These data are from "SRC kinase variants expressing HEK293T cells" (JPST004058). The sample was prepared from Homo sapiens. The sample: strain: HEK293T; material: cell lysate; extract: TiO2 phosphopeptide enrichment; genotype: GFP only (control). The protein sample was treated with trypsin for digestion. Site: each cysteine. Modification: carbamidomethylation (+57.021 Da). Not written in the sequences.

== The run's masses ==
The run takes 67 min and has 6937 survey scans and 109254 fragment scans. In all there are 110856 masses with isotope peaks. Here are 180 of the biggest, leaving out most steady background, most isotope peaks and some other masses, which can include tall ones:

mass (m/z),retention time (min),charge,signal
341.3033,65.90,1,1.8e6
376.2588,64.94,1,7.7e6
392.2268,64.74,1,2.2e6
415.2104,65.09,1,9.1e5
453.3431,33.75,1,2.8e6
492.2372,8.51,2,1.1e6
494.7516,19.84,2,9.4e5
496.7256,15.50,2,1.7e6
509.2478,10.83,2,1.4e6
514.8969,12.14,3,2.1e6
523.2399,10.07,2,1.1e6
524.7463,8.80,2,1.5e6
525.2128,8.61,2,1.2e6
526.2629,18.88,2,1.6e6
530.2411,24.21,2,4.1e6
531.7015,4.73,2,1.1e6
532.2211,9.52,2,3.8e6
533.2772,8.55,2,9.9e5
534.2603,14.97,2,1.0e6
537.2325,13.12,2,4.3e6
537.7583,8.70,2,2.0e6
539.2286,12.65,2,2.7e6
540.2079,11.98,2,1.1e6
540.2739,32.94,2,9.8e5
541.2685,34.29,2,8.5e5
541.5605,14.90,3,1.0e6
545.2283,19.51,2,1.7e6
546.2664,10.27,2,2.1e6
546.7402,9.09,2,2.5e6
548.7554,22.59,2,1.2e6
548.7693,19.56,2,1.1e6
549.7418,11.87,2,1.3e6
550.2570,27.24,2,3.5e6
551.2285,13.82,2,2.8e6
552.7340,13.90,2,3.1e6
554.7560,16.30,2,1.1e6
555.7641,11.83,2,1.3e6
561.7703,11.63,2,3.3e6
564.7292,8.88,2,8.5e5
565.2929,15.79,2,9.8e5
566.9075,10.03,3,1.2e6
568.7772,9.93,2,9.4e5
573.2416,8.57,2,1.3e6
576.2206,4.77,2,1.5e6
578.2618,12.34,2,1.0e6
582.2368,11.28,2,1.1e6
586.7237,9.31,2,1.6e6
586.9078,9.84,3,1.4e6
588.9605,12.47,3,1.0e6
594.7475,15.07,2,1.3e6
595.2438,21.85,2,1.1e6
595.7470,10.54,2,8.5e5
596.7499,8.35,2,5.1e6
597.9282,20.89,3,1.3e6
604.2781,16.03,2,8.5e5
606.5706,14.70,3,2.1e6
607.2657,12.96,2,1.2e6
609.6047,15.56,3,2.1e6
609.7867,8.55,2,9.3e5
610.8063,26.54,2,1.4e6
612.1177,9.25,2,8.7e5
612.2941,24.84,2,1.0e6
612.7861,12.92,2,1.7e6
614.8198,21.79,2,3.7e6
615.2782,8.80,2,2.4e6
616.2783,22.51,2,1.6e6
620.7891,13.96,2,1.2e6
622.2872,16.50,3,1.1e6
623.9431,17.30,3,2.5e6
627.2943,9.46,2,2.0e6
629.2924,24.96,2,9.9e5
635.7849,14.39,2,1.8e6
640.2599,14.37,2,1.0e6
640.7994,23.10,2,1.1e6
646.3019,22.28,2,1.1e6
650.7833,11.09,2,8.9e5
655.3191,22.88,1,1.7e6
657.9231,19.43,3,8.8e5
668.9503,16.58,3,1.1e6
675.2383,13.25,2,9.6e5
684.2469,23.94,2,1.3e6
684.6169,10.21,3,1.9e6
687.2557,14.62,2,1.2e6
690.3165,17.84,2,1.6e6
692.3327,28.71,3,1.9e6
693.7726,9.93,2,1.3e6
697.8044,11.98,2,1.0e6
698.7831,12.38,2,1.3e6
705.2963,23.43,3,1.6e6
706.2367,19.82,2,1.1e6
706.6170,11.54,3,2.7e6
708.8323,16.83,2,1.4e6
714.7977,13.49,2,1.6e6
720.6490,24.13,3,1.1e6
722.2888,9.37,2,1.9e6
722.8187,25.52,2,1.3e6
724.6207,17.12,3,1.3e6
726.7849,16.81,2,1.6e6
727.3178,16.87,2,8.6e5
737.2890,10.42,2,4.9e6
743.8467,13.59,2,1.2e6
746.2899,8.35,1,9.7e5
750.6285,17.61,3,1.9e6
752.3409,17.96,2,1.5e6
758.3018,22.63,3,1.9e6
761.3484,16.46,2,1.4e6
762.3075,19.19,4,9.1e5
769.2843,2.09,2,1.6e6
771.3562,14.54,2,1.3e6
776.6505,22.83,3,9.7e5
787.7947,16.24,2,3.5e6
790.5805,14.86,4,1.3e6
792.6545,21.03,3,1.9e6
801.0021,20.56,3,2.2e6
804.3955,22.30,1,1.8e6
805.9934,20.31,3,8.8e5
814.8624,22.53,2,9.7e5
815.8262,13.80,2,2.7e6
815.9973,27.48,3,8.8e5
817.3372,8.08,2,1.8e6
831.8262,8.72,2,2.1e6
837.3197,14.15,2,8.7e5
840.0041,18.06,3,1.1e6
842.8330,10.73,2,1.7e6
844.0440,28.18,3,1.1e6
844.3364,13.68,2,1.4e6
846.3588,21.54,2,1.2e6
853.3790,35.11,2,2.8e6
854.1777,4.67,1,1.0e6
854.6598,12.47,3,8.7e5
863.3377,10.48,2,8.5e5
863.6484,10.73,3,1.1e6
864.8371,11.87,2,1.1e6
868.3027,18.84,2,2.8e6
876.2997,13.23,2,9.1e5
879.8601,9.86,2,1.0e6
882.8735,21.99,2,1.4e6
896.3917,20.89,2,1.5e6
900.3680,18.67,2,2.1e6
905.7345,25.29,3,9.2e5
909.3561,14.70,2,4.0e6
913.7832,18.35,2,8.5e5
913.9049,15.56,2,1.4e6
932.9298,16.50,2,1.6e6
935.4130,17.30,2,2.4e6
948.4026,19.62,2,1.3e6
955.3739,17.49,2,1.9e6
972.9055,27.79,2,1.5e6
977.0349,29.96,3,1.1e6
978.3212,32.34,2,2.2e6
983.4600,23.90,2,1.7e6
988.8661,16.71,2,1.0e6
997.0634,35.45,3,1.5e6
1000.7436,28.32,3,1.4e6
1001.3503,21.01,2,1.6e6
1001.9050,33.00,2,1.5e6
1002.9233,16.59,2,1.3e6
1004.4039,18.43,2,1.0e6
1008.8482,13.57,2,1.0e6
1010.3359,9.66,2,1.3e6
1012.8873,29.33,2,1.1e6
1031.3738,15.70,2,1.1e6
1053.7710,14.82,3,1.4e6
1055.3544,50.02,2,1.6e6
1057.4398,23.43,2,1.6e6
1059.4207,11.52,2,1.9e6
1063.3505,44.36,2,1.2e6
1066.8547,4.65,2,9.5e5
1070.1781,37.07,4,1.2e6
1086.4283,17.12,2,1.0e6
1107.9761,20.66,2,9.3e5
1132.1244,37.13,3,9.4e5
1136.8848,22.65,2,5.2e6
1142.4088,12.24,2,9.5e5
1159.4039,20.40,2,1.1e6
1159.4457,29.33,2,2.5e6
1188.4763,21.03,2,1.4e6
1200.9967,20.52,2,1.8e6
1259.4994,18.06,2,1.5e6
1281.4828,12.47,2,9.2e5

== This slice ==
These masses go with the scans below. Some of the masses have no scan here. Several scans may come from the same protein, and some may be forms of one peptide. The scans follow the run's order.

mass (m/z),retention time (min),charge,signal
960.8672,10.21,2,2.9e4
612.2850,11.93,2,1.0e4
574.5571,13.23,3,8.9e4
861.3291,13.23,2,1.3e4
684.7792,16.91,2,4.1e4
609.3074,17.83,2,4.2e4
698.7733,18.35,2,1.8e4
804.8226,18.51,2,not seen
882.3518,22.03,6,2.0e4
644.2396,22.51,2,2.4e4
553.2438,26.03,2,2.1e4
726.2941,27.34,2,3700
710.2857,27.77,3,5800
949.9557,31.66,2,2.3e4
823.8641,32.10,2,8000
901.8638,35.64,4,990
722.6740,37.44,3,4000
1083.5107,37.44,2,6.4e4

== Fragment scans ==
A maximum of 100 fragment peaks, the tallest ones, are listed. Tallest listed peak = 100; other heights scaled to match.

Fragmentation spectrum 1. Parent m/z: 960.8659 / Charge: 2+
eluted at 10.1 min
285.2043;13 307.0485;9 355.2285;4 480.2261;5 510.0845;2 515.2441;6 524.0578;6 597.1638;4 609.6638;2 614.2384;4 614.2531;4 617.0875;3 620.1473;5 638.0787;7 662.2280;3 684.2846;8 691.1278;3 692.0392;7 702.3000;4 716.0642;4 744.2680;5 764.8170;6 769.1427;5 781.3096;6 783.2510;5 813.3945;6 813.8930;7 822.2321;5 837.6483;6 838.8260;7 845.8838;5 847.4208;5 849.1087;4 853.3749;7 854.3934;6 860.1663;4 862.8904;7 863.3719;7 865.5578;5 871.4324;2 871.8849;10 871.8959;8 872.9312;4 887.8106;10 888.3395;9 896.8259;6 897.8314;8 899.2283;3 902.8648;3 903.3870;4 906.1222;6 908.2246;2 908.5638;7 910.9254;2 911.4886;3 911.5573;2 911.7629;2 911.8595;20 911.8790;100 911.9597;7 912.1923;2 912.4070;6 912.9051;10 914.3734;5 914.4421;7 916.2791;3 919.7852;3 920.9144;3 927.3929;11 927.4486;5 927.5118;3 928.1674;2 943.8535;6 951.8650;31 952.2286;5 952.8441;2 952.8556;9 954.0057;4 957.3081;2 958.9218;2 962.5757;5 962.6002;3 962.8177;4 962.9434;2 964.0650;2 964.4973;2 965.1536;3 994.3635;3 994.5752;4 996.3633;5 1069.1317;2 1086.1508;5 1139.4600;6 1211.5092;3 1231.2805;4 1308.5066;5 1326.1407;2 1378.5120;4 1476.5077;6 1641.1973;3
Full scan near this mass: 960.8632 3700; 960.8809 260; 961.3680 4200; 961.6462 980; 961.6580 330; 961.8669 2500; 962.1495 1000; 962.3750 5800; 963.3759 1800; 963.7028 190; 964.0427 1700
First choice: SSAQADSGSSDDEAAS[Phospho]EAR
Match confidence: unlikely
Alternatives: SSAQADSGSS[Phospho]DDEAASEAR [unlikely]; SSAQADS[Phospho]GSSDDEAASEAR [unlikely]; SSAQADSGS[Phospho]SDDEAASEAR [unlikely]
Source protein: Interferon-related developmental regulator 2 (IFRD2, Q12894), if the peptide is right
Fragment ions, taking the likeliest candidate: 684.2846 (y6); 1476.5077 (y14); 1308.5066 (b14); 1378.5120 (y14-H3PO4); 911.8790 (precursor-H3PO4²⁺); 951.8650 (precursor-H2O²⁺)

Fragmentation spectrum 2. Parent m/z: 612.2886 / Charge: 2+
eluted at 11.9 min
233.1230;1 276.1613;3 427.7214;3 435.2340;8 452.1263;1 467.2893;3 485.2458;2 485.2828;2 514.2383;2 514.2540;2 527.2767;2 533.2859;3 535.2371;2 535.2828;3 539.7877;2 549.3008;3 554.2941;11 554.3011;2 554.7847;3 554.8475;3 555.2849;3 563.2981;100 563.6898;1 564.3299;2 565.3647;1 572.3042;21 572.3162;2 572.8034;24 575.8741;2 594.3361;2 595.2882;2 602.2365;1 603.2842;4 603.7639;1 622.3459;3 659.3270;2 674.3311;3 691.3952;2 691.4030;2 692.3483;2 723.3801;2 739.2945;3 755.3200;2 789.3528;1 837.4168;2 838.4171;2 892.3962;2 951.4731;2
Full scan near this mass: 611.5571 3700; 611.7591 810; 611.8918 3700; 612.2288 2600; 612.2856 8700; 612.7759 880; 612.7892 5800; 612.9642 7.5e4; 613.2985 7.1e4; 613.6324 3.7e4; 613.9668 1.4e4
First choice: GTLGRHS[Phospho]PYR
Match confidence: confident
Alternatives: nothing close
Source protein: Abl interactor 2 (ABI2, Q9NYB9)
Fragment ions: 435.2340 (y3); 602.2365 (y4); 739.2945 (y5); 485.2828 (b5); 622.3459 (b6); 789.3528 (b7); 427.7214 (y7-H3PO4²⁺); 951.4731 (b9-H3PO4); 563.2981 (precursor-H3PO4²⁺); 603.2842 (precursor-H2O²⁺); 603.7639 (precursor-NH3²⁺)

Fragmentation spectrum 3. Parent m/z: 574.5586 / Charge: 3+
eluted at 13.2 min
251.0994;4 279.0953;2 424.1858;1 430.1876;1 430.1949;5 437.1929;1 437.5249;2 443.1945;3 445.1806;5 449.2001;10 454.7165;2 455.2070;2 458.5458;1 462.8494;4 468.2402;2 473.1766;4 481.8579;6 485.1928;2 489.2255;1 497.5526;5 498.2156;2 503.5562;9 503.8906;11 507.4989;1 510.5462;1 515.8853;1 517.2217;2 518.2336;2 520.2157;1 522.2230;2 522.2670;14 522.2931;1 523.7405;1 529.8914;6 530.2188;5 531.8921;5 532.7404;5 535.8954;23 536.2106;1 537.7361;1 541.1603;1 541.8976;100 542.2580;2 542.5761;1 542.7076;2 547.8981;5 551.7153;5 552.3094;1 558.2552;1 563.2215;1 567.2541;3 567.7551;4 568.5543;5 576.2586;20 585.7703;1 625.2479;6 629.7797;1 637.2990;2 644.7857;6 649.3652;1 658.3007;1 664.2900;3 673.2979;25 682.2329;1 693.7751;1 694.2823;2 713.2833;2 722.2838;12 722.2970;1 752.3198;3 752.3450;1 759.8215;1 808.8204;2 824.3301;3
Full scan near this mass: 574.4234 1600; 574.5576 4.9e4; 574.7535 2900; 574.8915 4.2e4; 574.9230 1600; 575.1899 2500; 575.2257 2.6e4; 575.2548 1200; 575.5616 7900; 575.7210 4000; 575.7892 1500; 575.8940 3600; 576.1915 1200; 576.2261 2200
First choice: DYGHSSS[Phospho]RDDYPSR
Match confidence: probable
Alternatives: DYGHSS[Phospho]SRDDYPSR [unlikely]
Source protein: RNA binding motif protein, X-linked-like-1 (RBMXL1, Q96E39) (or a close relative)
Fragment ions, taking the likeliest candidate: 522.2670 (y4); 637.2990 (y5); 752.3198 (y6); 454.7165 (y7²⁺); 625.2479 (y10²⁺); 693.7751 (y11²⁺); 462.8494 (y11³⁺); 722.2838 (y12²⁺); 481.8579 (y12³⁺); 536.2106 (y13³⁺); 279.0953 (b2); 473.1766 (b4); 682.2329 (b11²⁺); 489.2255 (y8-H3PO4²⁺); 532.7404 (y9-H3PO4²⁺); 576.2586 (y10-H3PO4²⁺); 644.7857 (y11-H3PO4²⁺); 673.2979 (y12-H3PO4²⁺); 713.2833 (y12-H2O²⁺); 551.7153 (b10-H3PO4²⁺); 251.0994 (a2); 445.1806 (a4); 541.8976 (precursor-H3PO4³⁺); 568.5543 (precursor-H2O³⁺); 694.2823 (y11²⁺ isotope)

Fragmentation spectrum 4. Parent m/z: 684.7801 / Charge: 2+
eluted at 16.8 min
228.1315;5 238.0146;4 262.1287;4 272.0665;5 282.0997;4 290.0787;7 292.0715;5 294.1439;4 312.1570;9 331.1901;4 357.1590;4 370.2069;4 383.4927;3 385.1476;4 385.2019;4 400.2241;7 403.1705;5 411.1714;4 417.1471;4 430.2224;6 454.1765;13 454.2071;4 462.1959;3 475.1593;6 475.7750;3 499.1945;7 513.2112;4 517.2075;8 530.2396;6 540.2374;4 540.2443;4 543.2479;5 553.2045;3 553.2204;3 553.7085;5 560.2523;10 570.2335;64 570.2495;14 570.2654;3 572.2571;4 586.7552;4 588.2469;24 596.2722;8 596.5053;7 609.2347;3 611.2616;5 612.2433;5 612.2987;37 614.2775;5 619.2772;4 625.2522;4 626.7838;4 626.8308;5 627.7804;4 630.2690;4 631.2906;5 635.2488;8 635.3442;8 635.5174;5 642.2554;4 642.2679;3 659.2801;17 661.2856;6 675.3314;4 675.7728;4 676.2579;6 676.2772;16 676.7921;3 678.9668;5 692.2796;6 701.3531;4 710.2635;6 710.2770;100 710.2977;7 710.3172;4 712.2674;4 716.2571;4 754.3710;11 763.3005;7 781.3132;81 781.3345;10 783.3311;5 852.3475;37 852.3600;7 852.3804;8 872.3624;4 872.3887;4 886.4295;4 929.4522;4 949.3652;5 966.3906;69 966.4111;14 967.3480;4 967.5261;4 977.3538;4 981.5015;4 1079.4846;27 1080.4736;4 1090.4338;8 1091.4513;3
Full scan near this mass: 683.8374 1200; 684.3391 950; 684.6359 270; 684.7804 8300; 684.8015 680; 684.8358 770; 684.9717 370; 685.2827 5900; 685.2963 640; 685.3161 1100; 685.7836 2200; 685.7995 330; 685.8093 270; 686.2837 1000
First choice: ECINAAPDS[Phospho]PSK
Match confidence: possible
Alternatives: ECINAAPDSPS[Phospho]K [possible]
Source protein: BRCA1-associated protein (BRAP, Q7Z569)
Fragment ions, taking the likeliest candidate: 710.2770 (y6); 781.3132 (y7); 852.3475 (y8); 966.3906 (y9); 1079.4846 (y10); 540.2443 (y10²⁺); 290.0787 (b2); 403.1705 (b3); 517.2075 (b4); 588.2469 (b5); 659.2801 (b6); 400.2241 (y4-H3PO4); 612.2987 (y6-H3PO4); 763.3005 (y7-H2O); 754.3710 (y8-H3PO4); 949.3652 (y9-NH3); 981.5015 (y10-H3PO4); 611.2616 (y11-H2O²⁺); 272.0665 (b2-H2O); 385.1476 (b3-H2O); 499.1945 (b4-H2O); 570.2335 (b5-H2O); 642.2554 (b6-NH3); 560.2523 (a5); 631.2906 (a6); 675.7728 (precursor-H2O²⁺); 676.2579 (precursor-NH3²⁺); 370.2069 (int INAA)

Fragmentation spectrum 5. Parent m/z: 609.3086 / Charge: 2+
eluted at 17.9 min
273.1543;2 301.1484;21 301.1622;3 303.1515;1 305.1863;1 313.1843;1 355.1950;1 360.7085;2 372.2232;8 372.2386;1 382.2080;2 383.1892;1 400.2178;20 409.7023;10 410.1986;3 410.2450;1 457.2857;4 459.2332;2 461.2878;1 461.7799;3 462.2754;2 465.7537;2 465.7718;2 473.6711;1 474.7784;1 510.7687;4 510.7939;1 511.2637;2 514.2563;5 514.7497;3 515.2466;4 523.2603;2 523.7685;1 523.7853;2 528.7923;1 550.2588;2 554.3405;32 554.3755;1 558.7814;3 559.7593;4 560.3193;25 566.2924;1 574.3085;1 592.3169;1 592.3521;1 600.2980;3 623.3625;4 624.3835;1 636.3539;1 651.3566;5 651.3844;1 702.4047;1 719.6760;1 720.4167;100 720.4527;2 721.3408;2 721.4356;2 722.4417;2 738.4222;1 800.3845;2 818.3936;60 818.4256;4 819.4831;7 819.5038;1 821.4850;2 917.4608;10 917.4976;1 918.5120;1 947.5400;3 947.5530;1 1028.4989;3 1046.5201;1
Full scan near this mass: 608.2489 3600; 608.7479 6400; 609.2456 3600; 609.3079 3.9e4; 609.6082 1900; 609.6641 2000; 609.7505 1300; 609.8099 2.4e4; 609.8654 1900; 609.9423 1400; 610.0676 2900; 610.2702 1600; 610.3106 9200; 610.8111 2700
First choice: TAQVPS[Phospho]PPRGK
Match confidence: confident
Alternatives: nothing close
Source protein: Apoptotic chromatin condensation inducer in the nucleus (ACIN1, Q9UKV3)
Fragment ions: 457.2857 (y4); 554.3405 (y5); 721.3408 (y6); 818.3936 (y7); 409.7023 (y7²⁺); 917.4608 (y8); 459.2332 (y8²⁺); 523.2603 (y9²⁺); 558.7814 (y10²⁺); 301.1484 (b3); 400.2178 (b4); 623.3625 (y6-H3PO4); 720.4167 (y7-H3PO4); 800.3845 (y7-H2O); 360.7085 (y7-H3PO4²⁺); 819.4831 (y8-H3PO4); 410.2450 (y8-H3PO4²⁺); 947.5400 (y9-H3PO4); 1028.4989 (y9-NH3); 514.2563 (y9-H2O²⁺); 514.7497 (y9-NH3²⁺); 550.2588 (y10-NH3²⁺); 382.2080 (b4-H2O); 383.1892 (b4-NH3); 566.2924 (b6-H3PO4); 273.1543 (a3); 372.2232 (a4); 560.3193 (precursor-H3PO4²⁺); 600.2980 (precursor-H2O²⁺); 515.2466 (y9-NH3²⁺ isotope)

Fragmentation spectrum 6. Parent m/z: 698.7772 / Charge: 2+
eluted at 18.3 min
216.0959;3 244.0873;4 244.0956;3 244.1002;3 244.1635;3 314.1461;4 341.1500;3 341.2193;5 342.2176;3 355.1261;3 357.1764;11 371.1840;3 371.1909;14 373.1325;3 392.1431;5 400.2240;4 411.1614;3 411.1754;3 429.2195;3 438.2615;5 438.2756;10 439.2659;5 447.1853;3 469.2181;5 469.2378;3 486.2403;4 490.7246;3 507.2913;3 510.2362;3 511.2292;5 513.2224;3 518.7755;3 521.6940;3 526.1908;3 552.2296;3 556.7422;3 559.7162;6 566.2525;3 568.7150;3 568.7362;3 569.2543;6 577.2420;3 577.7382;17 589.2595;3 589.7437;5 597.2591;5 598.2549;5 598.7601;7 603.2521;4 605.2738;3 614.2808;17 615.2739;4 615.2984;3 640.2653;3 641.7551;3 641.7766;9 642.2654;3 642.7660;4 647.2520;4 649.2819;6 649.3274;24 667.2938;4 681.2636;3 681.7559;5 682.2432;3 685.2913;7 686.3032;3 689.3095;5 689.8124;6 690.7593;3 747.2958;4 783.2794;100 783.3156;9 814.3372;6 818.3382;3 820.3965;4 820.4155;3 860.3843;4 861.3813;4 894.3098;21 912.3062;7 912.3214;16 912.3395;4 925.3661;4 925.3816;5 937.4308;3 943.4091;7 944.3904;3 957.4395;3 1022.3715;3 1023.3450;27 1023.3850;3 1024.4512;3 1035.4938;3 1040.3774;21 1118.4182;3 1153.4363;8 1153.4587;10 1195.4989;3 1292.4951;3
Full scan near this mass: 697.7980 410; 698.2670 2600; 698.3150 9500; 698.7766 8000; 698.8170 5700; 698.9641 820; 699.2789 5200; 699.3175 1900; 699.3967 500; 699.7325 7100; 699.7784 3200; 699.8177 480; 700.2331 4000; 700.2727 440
First choice: NELQEPCDS[Phospho]PK
Match confidence: confident
Alternatives: nothing close
Source protein: Pre-mRNA cleavage complex 2 protein Pcf11 (PCF11, O94913)
Fragment ions: 244.1635 (y2); 411.1614 (y3); 526.1908 (y4); 783.2794 (y6); 392.1431 (y6²⁺); 912.3214 (y7); 1040.3774 (y8); 1153.4587 (y9); 577.2420 (y9²⁺); 641.7551 (y10²⁺); 244.0956 (b2); 357.1764 (b3); 614.2808 (b5); 685.2913 (y6-H3PO4); 814.3372 (y7-H3PO4); 894.3098 (y7-H2O); 1022.3715 (y8-H2O); 1023.3450 (y8-NH3); 568.7150 (y9-NH3²⁺); 597.2591 (b5-NH3); 216.0959 (a2); 371.1909 (int ELQ)

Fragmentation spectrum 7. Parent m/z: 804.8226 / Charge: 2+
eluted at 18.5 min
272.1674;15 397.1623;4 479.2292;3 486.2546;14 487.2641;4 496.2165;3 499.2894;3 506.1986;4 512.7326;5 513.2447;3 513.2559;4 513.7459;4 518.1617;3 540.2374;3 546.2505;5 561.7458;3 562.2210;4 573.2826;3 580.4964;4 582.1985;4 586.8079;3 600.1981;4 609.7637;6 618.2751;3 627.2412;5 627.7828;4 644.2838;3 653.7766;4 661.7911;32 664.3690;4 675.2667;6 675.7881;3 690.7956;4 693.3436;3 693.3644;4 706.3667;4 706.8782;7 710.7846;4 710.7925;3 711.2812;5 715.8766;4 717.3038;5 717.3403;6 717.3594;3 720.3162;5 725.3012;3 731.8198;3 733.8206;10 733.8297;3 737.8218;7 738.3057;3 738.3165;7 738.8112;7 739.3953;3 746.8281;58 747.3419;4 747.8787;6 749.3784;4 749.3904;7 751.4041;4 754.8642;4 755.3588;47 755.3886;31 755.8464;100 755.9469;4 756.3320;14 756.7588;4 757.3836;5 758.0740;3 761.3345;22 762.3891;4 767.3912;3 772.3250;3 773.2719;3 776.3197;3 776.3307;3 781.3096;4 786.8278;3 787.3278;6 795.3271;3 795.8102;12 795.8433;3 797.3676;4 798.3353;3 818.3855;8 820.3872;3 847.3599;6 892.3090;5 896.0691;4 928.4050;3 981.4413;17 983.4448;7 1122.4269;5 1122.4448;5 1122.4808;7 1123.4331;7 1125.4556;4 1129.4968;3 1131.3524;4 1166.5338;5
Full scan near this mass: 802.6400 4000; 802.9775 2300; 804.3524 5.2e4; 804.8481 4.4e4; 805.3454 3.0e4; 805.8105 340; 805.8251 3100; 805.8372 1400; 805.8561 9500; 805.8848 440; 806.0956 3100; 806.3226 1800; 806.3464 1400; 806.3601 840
First choice: STSS[Phospho]GQYTGFNDHK
Match confidence: possible
Alternatives: STS[Phospho]SGQYTGFNDHK [unlikely]
Source protein: SLIT-ROBO Rho GTPase-activating protein 1 (SRGAP1, Q7Z6B7), if the peptide is right
Fragment ions, taking the likeliest candidate: 513.2447 (y4); 717.3403 (y6); 818.3855 (y7); 981.4413 (y8); 1166.5338 (y10); 710.7846 (y12²⁺); 892.3090 (b8); 496.2165 (y4-NH3); 546.2505 (y9-H2O²⁺); 618.2751 (y11-H3PO4²⁺); 661.7911 (y12-H3PO4²⁺); 755.8464 (precursor-H3PO4²⁺); 795.8102 (precursor-H2O²⁺); 711.2812 (y12²⁺ isotope)

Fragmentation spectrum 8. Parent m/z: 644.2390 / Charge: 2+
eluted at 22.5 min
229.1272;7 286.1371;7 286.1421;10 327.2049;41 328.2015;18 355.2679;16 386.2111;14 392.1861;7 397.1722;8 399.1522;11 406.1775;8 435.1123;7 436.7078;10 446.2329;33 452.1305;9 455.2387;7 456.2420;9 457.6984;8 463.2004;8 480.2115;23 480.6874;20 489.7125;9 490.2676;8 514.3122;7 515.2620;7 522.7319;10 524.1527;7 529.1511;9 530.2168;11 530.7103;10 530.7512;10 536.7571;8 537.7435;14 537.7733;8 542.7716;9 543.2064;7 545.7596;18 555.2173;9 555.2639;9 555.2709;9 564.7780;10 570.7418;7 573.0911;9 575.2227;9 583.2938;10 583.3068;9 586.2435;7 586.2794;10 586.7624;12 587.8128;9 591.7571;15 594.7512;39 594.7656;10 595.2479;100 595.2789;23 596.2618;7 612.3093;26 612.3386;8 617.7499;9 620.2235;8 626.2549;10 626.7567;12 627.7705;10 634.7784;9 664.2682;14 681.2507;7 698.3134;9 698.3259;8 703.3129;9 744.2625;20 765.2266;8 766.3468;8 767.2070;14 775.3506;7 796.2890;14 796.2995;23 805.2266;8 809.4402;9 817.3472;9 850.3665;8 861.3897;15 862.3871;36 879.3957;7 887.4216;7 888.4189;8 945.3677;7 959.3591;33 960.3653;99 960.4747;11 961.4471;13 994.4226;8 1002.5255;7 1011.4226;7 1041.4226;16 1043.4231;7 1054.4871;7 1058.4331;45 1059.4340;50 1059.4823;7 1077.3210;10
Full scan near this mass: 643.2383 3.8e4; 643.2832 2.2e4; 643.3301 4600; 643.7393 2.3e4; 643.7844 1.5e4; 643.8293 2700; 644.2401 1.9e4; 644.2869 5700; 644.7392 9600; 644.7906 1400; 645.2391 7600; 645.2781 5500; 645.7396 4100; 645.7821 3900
First choice: not identified

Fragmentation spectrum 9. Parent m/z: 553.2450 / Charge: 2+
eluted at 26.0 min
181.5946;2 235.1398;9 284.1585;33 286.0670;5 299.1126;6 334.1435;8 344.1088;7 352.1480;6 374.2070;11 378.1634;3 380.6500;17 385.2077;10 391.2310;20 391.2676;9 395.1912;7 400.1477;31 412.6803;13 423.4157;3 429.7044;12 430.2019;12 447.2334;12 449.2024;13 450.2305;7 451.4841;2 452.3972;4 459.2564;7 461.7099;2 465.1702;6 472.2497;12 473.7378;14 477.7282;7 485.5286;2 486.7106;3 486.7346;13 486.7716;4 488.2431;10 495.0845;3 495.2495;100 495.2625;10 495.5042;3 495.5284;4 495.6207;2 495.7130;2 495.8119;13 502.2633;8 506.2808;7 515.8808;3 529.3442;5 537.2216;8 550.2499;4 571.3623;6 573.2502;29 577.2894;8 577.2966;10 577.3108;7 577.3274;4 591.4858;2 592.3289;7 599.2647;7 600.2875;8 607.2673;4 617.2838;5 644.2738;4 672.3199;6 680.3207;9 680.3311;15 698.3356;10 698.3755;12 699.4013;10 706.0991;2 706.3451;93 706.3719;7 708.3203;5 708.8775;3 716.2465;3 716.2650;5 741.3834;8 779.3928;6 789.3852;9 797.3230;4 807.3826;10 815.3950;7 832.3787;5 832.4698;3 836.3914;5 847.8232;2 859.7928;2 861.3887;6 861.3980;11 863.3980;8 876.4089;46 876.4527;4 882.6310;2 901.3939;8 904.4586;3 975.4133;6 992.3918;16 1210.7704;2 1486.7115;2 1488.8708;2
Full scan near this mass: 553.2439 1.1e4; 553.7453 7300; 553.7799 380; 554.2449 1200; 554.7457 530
First choice: KYVDAETS[Phospho]L
Match confidence: likely
Alternatives: KYVDAET[Phospho]SL [unlikely]
Source protein: Sodium bicarbonate cotransporter 3 (SLC4A7, Q9Y6M7)
Fragment ions, taking the likeliest candidate: 400.1477 (y3); 391.2310 (b3); 577.2966 (b5); 706.3451 (b6); 807.3826 (b7); 617.2838 (y6-H3PO4); 374.2070 (b3-NH3); 488.2431 (b4-H2O); 789.3852 (b7-H2O); 395.1912 (b7-H2O²⁺); 876.4089 (b8-H3PO4); 779.3928 (a7); 378.1634 (int YVD); 449.2024 (int YVDA)

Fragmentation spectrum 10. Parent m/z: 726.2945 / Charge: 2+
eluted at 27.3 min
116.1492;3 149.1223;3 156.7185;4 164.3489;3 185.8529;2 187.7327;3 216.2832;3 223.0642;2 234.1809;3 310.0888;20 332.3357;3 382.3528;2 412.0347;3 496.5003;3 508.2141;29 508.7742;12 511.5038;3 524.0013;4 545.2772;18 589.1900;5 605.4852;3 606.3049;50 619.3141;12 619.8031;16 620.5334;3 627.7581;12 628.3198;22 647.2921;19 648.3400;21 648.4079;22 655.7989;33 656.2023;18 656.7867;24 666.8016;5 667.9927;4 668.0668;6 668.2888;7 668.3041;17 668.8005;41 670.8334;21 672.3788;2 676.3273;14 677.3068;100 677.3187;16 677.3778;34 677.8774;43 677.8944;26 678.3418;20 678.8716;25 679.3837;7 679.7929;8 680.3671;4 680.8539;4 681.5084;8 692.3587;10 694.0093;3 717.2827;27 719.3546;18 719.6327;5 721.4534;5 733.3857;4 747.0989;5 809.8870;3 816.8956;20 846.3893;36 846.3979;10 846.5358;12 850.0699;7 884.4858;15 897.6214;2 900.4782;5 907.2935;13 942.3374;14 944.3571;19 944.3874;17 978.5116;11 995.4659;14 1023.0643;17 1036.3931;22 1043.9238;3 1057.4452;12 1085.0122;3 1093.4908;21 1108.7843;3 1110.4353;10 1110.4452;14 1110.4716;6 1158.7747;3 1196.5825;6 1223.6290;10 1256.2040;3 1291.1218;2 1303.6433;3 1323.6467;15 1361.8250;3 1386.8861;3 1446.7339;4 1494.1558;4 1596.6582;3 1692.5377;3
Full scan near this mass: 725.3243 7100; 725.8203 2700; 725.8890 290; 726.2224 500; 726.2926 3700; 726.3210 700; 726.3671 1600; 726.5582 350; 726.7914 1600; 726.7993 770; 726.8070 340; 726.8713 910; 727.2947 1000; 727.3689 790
First choice: RGPSFMTS[Phospho]PS[Phospho]PK
Match confidence: probable
Alternatives: RGPSFMT[Phospho]SPS[Phospho]PK [unlikely]
Source protein: Claspin (CLSPN, Q9HAW4)
Fragment ions, taking the likeliest candidate: 508.2141 (y4); 907.2935 (y7); 545.2772 (b5); 676.3273 (b6); 944.3571 (b8); 846.3893 (b8-H3PO4); 1110.4452 (b10-H3PO4); 677.3068 (precursor-H3PO4²⁺); 717.2827 (precursor-H2O²⁺)

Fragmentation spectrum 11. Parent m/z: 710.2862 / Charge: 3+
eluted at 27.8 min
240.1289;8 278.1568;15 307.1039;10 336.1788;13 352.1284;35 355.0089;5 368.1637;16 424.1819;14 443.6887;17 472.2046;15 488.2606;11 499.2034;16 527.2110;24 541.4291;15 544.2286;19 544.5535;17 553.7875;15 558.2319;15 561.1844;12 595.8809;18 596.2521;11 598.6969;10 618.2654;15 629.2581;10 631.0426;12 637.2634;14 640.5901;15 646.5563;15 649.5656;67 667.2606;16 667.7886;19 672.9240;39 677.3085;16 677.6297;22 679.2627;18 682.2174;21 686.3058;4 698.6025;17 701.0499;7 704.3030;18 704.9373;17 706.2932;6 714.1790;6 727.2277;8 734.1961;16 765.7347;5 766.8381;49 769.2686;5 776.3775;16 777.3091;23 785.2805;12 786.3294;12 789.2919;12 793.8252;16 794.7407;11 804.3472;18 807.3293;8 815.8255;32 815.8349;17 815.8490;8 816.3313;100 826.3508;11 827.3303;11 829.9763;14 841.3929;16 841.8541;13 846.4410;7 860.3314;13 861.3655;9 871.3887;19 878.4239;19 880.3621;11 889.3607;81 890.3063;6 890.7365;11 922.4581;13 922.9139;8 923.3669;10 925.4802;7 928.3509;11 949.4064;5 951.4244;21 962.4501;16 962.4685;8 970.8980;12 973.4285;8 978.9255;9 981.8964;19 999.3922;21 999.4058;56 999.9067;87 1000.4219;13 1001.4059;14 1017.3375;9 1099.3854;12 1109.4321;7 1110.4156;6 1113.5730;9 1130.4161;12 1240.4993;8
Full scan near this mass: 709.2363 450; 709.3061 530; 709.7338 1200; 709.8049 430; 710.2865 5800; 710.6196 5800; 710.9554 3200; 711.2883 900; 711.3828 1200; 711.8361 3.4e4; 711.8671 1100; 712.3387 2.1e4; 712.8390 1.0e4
First choice: MGYFPTEEKSET[Phospho]DENSGK
Match confidence: possible
Alternatives: MGYFPTEEKS[Phospho]ETDENSGK [unlikely]; MGYFPTEEKSETDENS[Phospho]GK [unlikely]
Source protein: Claspin (CLSPN, Q9HAW4)
Fragment ions, taking the likeliest candidate: 815.8255 (y14²⁺); 889.3607 (y15²⁺); 970.8980 (y16²⁺); 999.4058 (y17²⁺); 352.1284 (b3); 499.2034 (b4); 596.2521 (b5); 826.3508 (b7); 861.3655 (y8-H3PO4); 667.7886 (y12-H3PO4²⁺); 766.8381 (y14-H3PO4²⁺); 807.3293 (y14-NH3²⁺); 880.3621 (y15-H2O²⁺); 789.2919 (b13-H2O²⁺); 677.6297 (precursor-H3PO4³⁺); 368.1637 (int GYF); 999.9067 (y17²⁺ isotope)

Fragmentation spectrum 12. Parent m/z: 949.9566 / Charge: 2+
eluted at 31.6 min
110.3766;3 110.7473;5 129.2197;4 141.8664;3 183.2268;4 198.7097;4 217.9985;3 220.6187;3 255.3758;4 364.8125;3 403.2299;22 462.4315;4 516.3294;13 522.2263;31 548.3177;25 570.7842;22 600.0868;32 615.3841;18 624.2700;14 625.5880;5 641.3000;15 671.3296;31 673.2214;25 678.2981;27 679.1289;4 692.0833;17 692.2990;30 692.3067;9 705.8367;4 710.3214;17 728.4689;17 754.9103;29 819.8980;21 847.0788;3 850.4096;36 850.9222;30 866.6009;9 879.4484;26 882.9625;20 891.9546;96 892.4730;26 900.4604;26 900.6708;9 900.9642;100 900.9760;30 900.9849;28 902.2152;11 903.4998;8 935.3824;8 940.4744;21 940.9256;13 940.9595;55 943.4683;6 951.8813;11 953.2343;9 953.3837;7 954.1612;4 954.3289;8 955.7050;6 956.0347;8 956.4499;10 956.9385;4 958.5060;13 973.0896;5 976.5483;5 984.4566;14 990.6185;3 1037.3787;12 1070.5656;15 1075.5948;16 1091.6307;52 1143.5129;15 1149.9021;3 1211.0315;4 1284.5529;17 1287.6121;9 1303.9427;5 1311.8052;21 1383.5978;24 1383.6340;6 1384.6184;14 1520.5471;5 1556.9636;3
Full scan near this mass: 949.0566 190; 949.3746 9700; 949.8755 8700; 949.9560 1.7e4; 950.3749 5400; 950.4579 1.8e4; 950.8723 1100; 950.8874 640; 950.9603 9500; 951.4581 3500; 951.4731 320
First choice: [Gln->pyro-Glu]-QAQTQTS[Phospho]PEHLVLQQK
Match confidence: likely
Alternatives: [Gln->pyro-Glu]-QAQT[Phospho]QTSPEHLVLQQK [unlikely]
Source protein: Cip1-interacting zinc finger protein (CIZ1, Q9ULV3)
Fragment ions, taking the likeliest candidate: 403.2299 (y3); 615.3841 (y5); 728.4689 (y6); 1091.6307 (y9); 641.3000 (b6); 1383.5978 (b12); 692.2990 (b12²⁺); 976.5483 (y8-H2O); 671.3296 (y11-H2O²⁺); 850.4096 (y14-NH3²⁺); 522.2263 (b5-H2O); 624.2700 (b6-NH3); 710.3214 (b7-H3PO4); 900.9642 (precursor-H3PO4²⁺); 940.9595 (precursor-H2O²⁺)

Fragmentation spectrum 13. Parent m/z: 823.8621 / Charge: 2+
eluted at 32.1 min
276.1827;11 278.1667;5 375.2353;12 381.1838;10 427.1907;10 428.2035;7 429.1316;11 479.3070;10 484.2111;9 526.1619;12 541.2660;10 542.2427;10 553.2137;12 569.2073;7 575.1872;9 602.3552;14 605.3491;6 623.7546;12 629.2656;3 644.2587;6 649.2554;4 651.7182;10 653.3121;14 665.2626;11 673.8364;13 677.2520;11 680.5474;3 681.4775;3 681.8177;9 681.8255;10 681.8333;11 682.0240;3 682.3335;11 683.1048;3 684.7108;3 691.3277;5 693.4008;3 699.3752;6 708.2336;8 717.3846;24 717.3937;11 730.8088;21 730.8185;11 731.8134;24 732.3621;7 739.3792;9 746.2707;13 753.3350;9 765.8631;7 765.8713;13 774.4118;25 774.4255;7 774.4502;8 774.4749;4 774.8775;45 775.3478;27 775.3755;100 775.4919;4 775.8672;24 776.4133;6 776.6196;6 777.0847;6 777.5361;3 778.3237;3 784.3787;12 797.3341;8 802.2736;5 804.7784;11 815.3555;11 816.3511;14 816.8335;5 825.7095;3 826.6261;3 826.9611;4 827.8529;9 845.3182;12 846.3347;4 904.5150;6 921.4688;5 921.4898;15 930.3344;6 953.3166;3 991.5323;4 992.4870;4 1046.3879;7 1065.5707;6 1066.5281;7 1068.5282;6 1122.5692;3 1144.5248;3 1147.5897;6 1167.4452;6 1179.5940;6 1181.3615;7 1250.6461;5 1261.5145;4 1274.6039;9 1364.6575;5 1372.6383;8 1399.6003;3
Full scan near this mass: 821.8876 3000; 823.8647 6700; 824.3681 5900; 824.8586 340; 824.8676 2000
First choice: SVGGS[Phospho]GGGSFGDNLVTR
Match confidence: probable
Alternatives: nothing close
Source protein: Prelamin-A/C (LMNA, P02545)
Fragment ions: 375.2353 (y3); 602.3552 (y5); 717.3846 (y6); 774.4118 (y7); 921.4688 (y8); 1122.5692 (y11); 1179.5940 (y12); 730.8088 (y15²⁺); 930.3344 (b11); 699.3752 (y6-H2O); 653.3121 (y14-H3PO4²⁺); 681.8255 (y15-H3PO4²⁺); 427.1907 (b6-H3PO4); 484.2111 (b7-H3PO4); 708.2336 (b9-H2O); 775.3478 (b10-H3PO4); 774.8775 (precursor-H3PO4²⁺); 815.3555 (precursor-NH3²⁺); 682.3335 (y15-H3PO4²⁺ isotope)

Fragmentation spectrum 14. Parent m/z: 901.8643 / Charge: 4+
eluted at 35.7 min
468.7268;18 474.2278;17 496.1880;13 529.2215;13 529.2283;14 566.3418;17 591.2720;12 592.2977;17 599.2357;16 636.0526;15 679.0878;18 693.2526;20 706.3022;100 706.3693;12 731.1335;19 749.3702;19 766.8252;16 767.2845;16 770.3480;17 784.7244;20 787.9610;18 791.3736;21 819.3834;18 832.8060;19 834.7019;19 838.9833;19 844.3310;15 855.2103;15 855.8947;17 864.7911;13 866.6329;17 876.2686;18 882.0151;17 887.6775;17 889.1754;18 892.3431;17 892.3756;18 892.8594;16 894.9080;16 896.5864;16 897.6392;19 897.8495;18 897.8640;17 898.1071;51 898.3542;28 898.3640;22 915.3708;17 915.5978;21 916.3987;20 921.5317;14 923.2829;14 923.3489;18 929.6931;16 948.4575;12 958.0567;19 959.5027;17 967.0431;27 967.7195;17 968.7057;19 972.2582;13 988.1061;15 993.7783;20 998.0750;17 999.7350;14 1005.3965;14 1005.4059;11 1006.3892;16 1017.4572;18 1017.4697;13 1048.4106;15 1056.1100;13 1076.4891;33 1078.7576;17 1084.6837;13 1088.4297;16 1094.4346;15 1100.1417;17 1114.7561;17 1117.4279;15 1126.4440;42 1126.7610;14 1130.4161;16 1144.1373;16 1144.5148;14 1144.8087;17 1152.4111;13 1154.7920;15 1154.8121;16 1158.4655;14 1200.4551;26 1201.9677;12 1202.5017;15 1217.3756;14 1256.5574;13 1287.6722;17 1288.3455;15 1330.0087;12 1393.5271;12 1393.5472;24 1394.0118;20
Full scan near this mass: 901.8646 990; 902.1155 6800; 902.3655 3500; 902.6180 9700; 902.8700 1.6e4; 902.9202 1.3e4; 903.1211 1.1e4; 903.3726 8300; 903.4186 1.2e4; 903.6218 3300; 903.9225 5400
First choice: NIDDASQMDLFHRDS[Phospho]DDDQTEEQLDESEAR
Match confidence: possible
Alternatives: NIDDASQMDLFHRDSDDDQT[Phospho]EEQLDESEAR [unlikely]; NIDDAS[Phospho]QMDLFHRDSDDDQTEEQLDESEAR [unlikely]
Source protein: Claspin (CLSPN, Q9HAW4)
Fragment ions, taking the likeliest candidate: 591.2720 (y5); 706.3022 (y6); 819.3834 (y7); 474.2278 (y8²⁺); 1076.4891 (y9); 1126.4440 (y28³⁺); 529.2283 (b5); 1200.4551 (b20²⁺); 1393.5271 (b23²⁺); 967.0431 (b24³⁺); 1005.3965 (b25³⁺); 1048.4106 (b26³⁺); 766.8252 (y13-NH3²⁺); 1202.5017 (y20-H3PO4²⁺); 599.2357 (b6-NH3)

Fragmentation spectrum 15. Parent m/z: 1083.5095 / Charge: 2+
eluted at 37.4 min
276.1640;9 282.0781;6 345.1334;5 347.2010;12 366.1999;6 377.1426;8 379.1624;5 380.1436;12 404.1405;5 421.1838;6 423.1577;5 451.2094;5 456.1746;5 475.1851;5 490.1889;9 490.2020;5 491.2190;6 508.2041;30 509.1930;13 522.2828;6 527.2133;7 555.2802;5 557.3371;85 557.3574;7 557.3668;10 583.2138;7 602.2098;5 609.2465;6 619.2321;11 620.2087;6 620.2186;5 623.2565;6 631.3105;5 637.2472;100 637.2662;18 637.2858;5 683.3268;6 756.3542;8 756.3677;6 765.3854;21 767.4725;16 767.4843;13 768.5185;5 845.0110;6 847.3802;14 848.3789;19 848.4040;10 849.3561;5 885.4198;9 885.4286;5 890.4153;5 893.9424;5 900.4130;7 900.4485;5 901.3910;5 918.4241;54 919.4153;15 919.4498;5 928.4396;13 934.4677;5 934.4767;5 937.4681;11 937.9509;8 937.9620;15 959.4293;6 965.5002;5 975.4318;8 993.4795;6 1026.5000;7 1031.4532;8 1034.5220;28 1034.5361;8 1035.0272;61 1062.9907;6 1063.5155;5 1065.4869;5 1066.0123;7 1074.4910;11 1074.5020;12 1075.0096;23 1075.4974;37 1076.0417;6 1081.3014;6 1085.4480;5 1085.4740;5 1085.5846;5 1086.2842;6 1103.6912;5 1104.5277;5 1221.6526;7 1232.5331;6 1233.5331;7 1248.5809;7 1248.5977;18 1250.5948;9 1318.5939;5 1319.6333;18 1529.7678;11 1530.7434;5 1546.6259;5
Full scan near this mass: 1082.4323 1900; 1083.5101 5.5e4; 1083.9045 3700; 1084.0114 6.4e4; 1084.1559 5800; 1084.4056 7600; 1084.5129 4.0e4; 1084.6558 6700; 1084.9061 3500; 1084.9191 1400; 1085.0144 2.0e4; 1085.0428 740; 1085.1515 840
First choice: YESQEPLAGQES[Phospho]PLPLATR
Match confidence: confident
Alternatives: nothing close
Source protein: 182 kDa tankyrase-1-binding protein (TNKS1BP1, Q9C0C2)
Fragment ions: 276.1640 (y2); 347.2010 (y3); 557.3371 (y5); 767.4725 (y7); 934.4767 (y8); 1063.5155 (y9); 1248.5977 (y11); 1319.6333 (y12); 1529.7678 (y14); 765.3854 (y14²⁺); 893.9424 (y16²⁺); 937.4681 (y17²⁺); 380.1436 (b3); 508.2041 (b4); 637.2472 (b5); 847.3802 (b7); 918.4241 (b8); 975.4318 (b9); 1232.5331 (b11); 1221.6526 (y12-H3PO4); 885.4286 (y16-NH3²⁺); 928.4396 (y17-H2O²⁺); 993.4795 (y18-NH3²⁺); 490.1889 (b4-H2O); 619.2321 (b5-H2O); 620.2186 (b5-NH3); 900.4130 (b8-H2O); 901.3910 (b8-NH3); 1085.4740 (b10-H2O); 609.2465 (a5); 1034.5220 (precursor-H3PO4²⁺); 1074.5020 (precursor-H2O²⁺); 1075.0096 (precursor-NH3²⁺); 937.9620 (y17²⁺ isotope); 1035.0272 (precursor-H3PO4²⁺ isotope); 1233.5331 (b11 isotope)

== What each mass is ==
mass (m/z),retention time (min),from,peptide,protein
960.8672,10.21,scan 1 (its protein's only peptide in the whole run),SSAQADSGSSDDEAAS[Phospho]EAR (only a guess),"IFRD2, if the peptide is right (rests on one peptide)"
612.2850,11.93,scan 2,GTLGRHS[Phospho]PYR,ABI2
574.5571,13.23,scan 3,DYGHSSS[Phospho]RDDYPSR (site uncertain),RBMXL1 (or a close relative)
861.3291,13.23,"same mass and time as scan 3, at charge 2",DYGHSSS[Phospho]RDDYPSR (site uncertain),RBMXL1 (or a close relative)
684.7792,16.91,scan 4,ECINAAPDS[Phospho]PSK (site uncertain),BRAP
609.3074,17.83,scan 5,TAQVPS[Phospho]PPRGK,ACIN1
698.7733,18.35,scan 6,NELQEPCDS[Phospho]PK,PCF11
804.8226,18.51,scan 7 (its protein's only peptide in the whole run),STSS[Phospho]GQYTGFNDHK (only a guess),"SRGAP1, if the peptide is right (rests on one peptide)"
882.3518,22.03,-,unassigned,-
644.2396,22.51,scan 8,unassigned,-
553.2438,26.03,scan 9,KYVDAETS[Phospho]L (site uncertain),SLC4A7
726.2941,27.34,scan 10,RGPSFMTS[Phospho]PS[Phospho]PK (site uncertain),CLSPN
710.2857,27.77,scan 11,MGYFPTEEKSET[Phospho]DENSGK (site uncertain),CLSPN
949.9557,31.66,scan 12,[Gln->pyro-Glu]-QAQTQTS[Phospho]PEHLVLQQK (site uncertain),CIZ1
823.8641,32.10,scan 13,SVGGS[Phospho]GGGSFGDNLVTR,LMNA
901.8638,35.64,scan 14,NIDDASQMDLFHRDS[Phospho]DDDQTEEQLDESEAR (site uncertain),CLSPN
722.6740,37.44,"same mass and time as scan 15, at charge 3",YESQEPLAGQES[Phospho]PLPLATR,TNKS1BP1
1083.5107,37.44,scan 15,YESQEPLAGQES[Phospho]PLPLATR,TNKS1BP1

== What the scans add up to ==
- Scans 10, 11 and 14: 3 peptides of Claspin (CLSPN, Q9HAW4). These scans cover residues 735-752, 1142-1171 and 1307-1318 of its 1339 residues.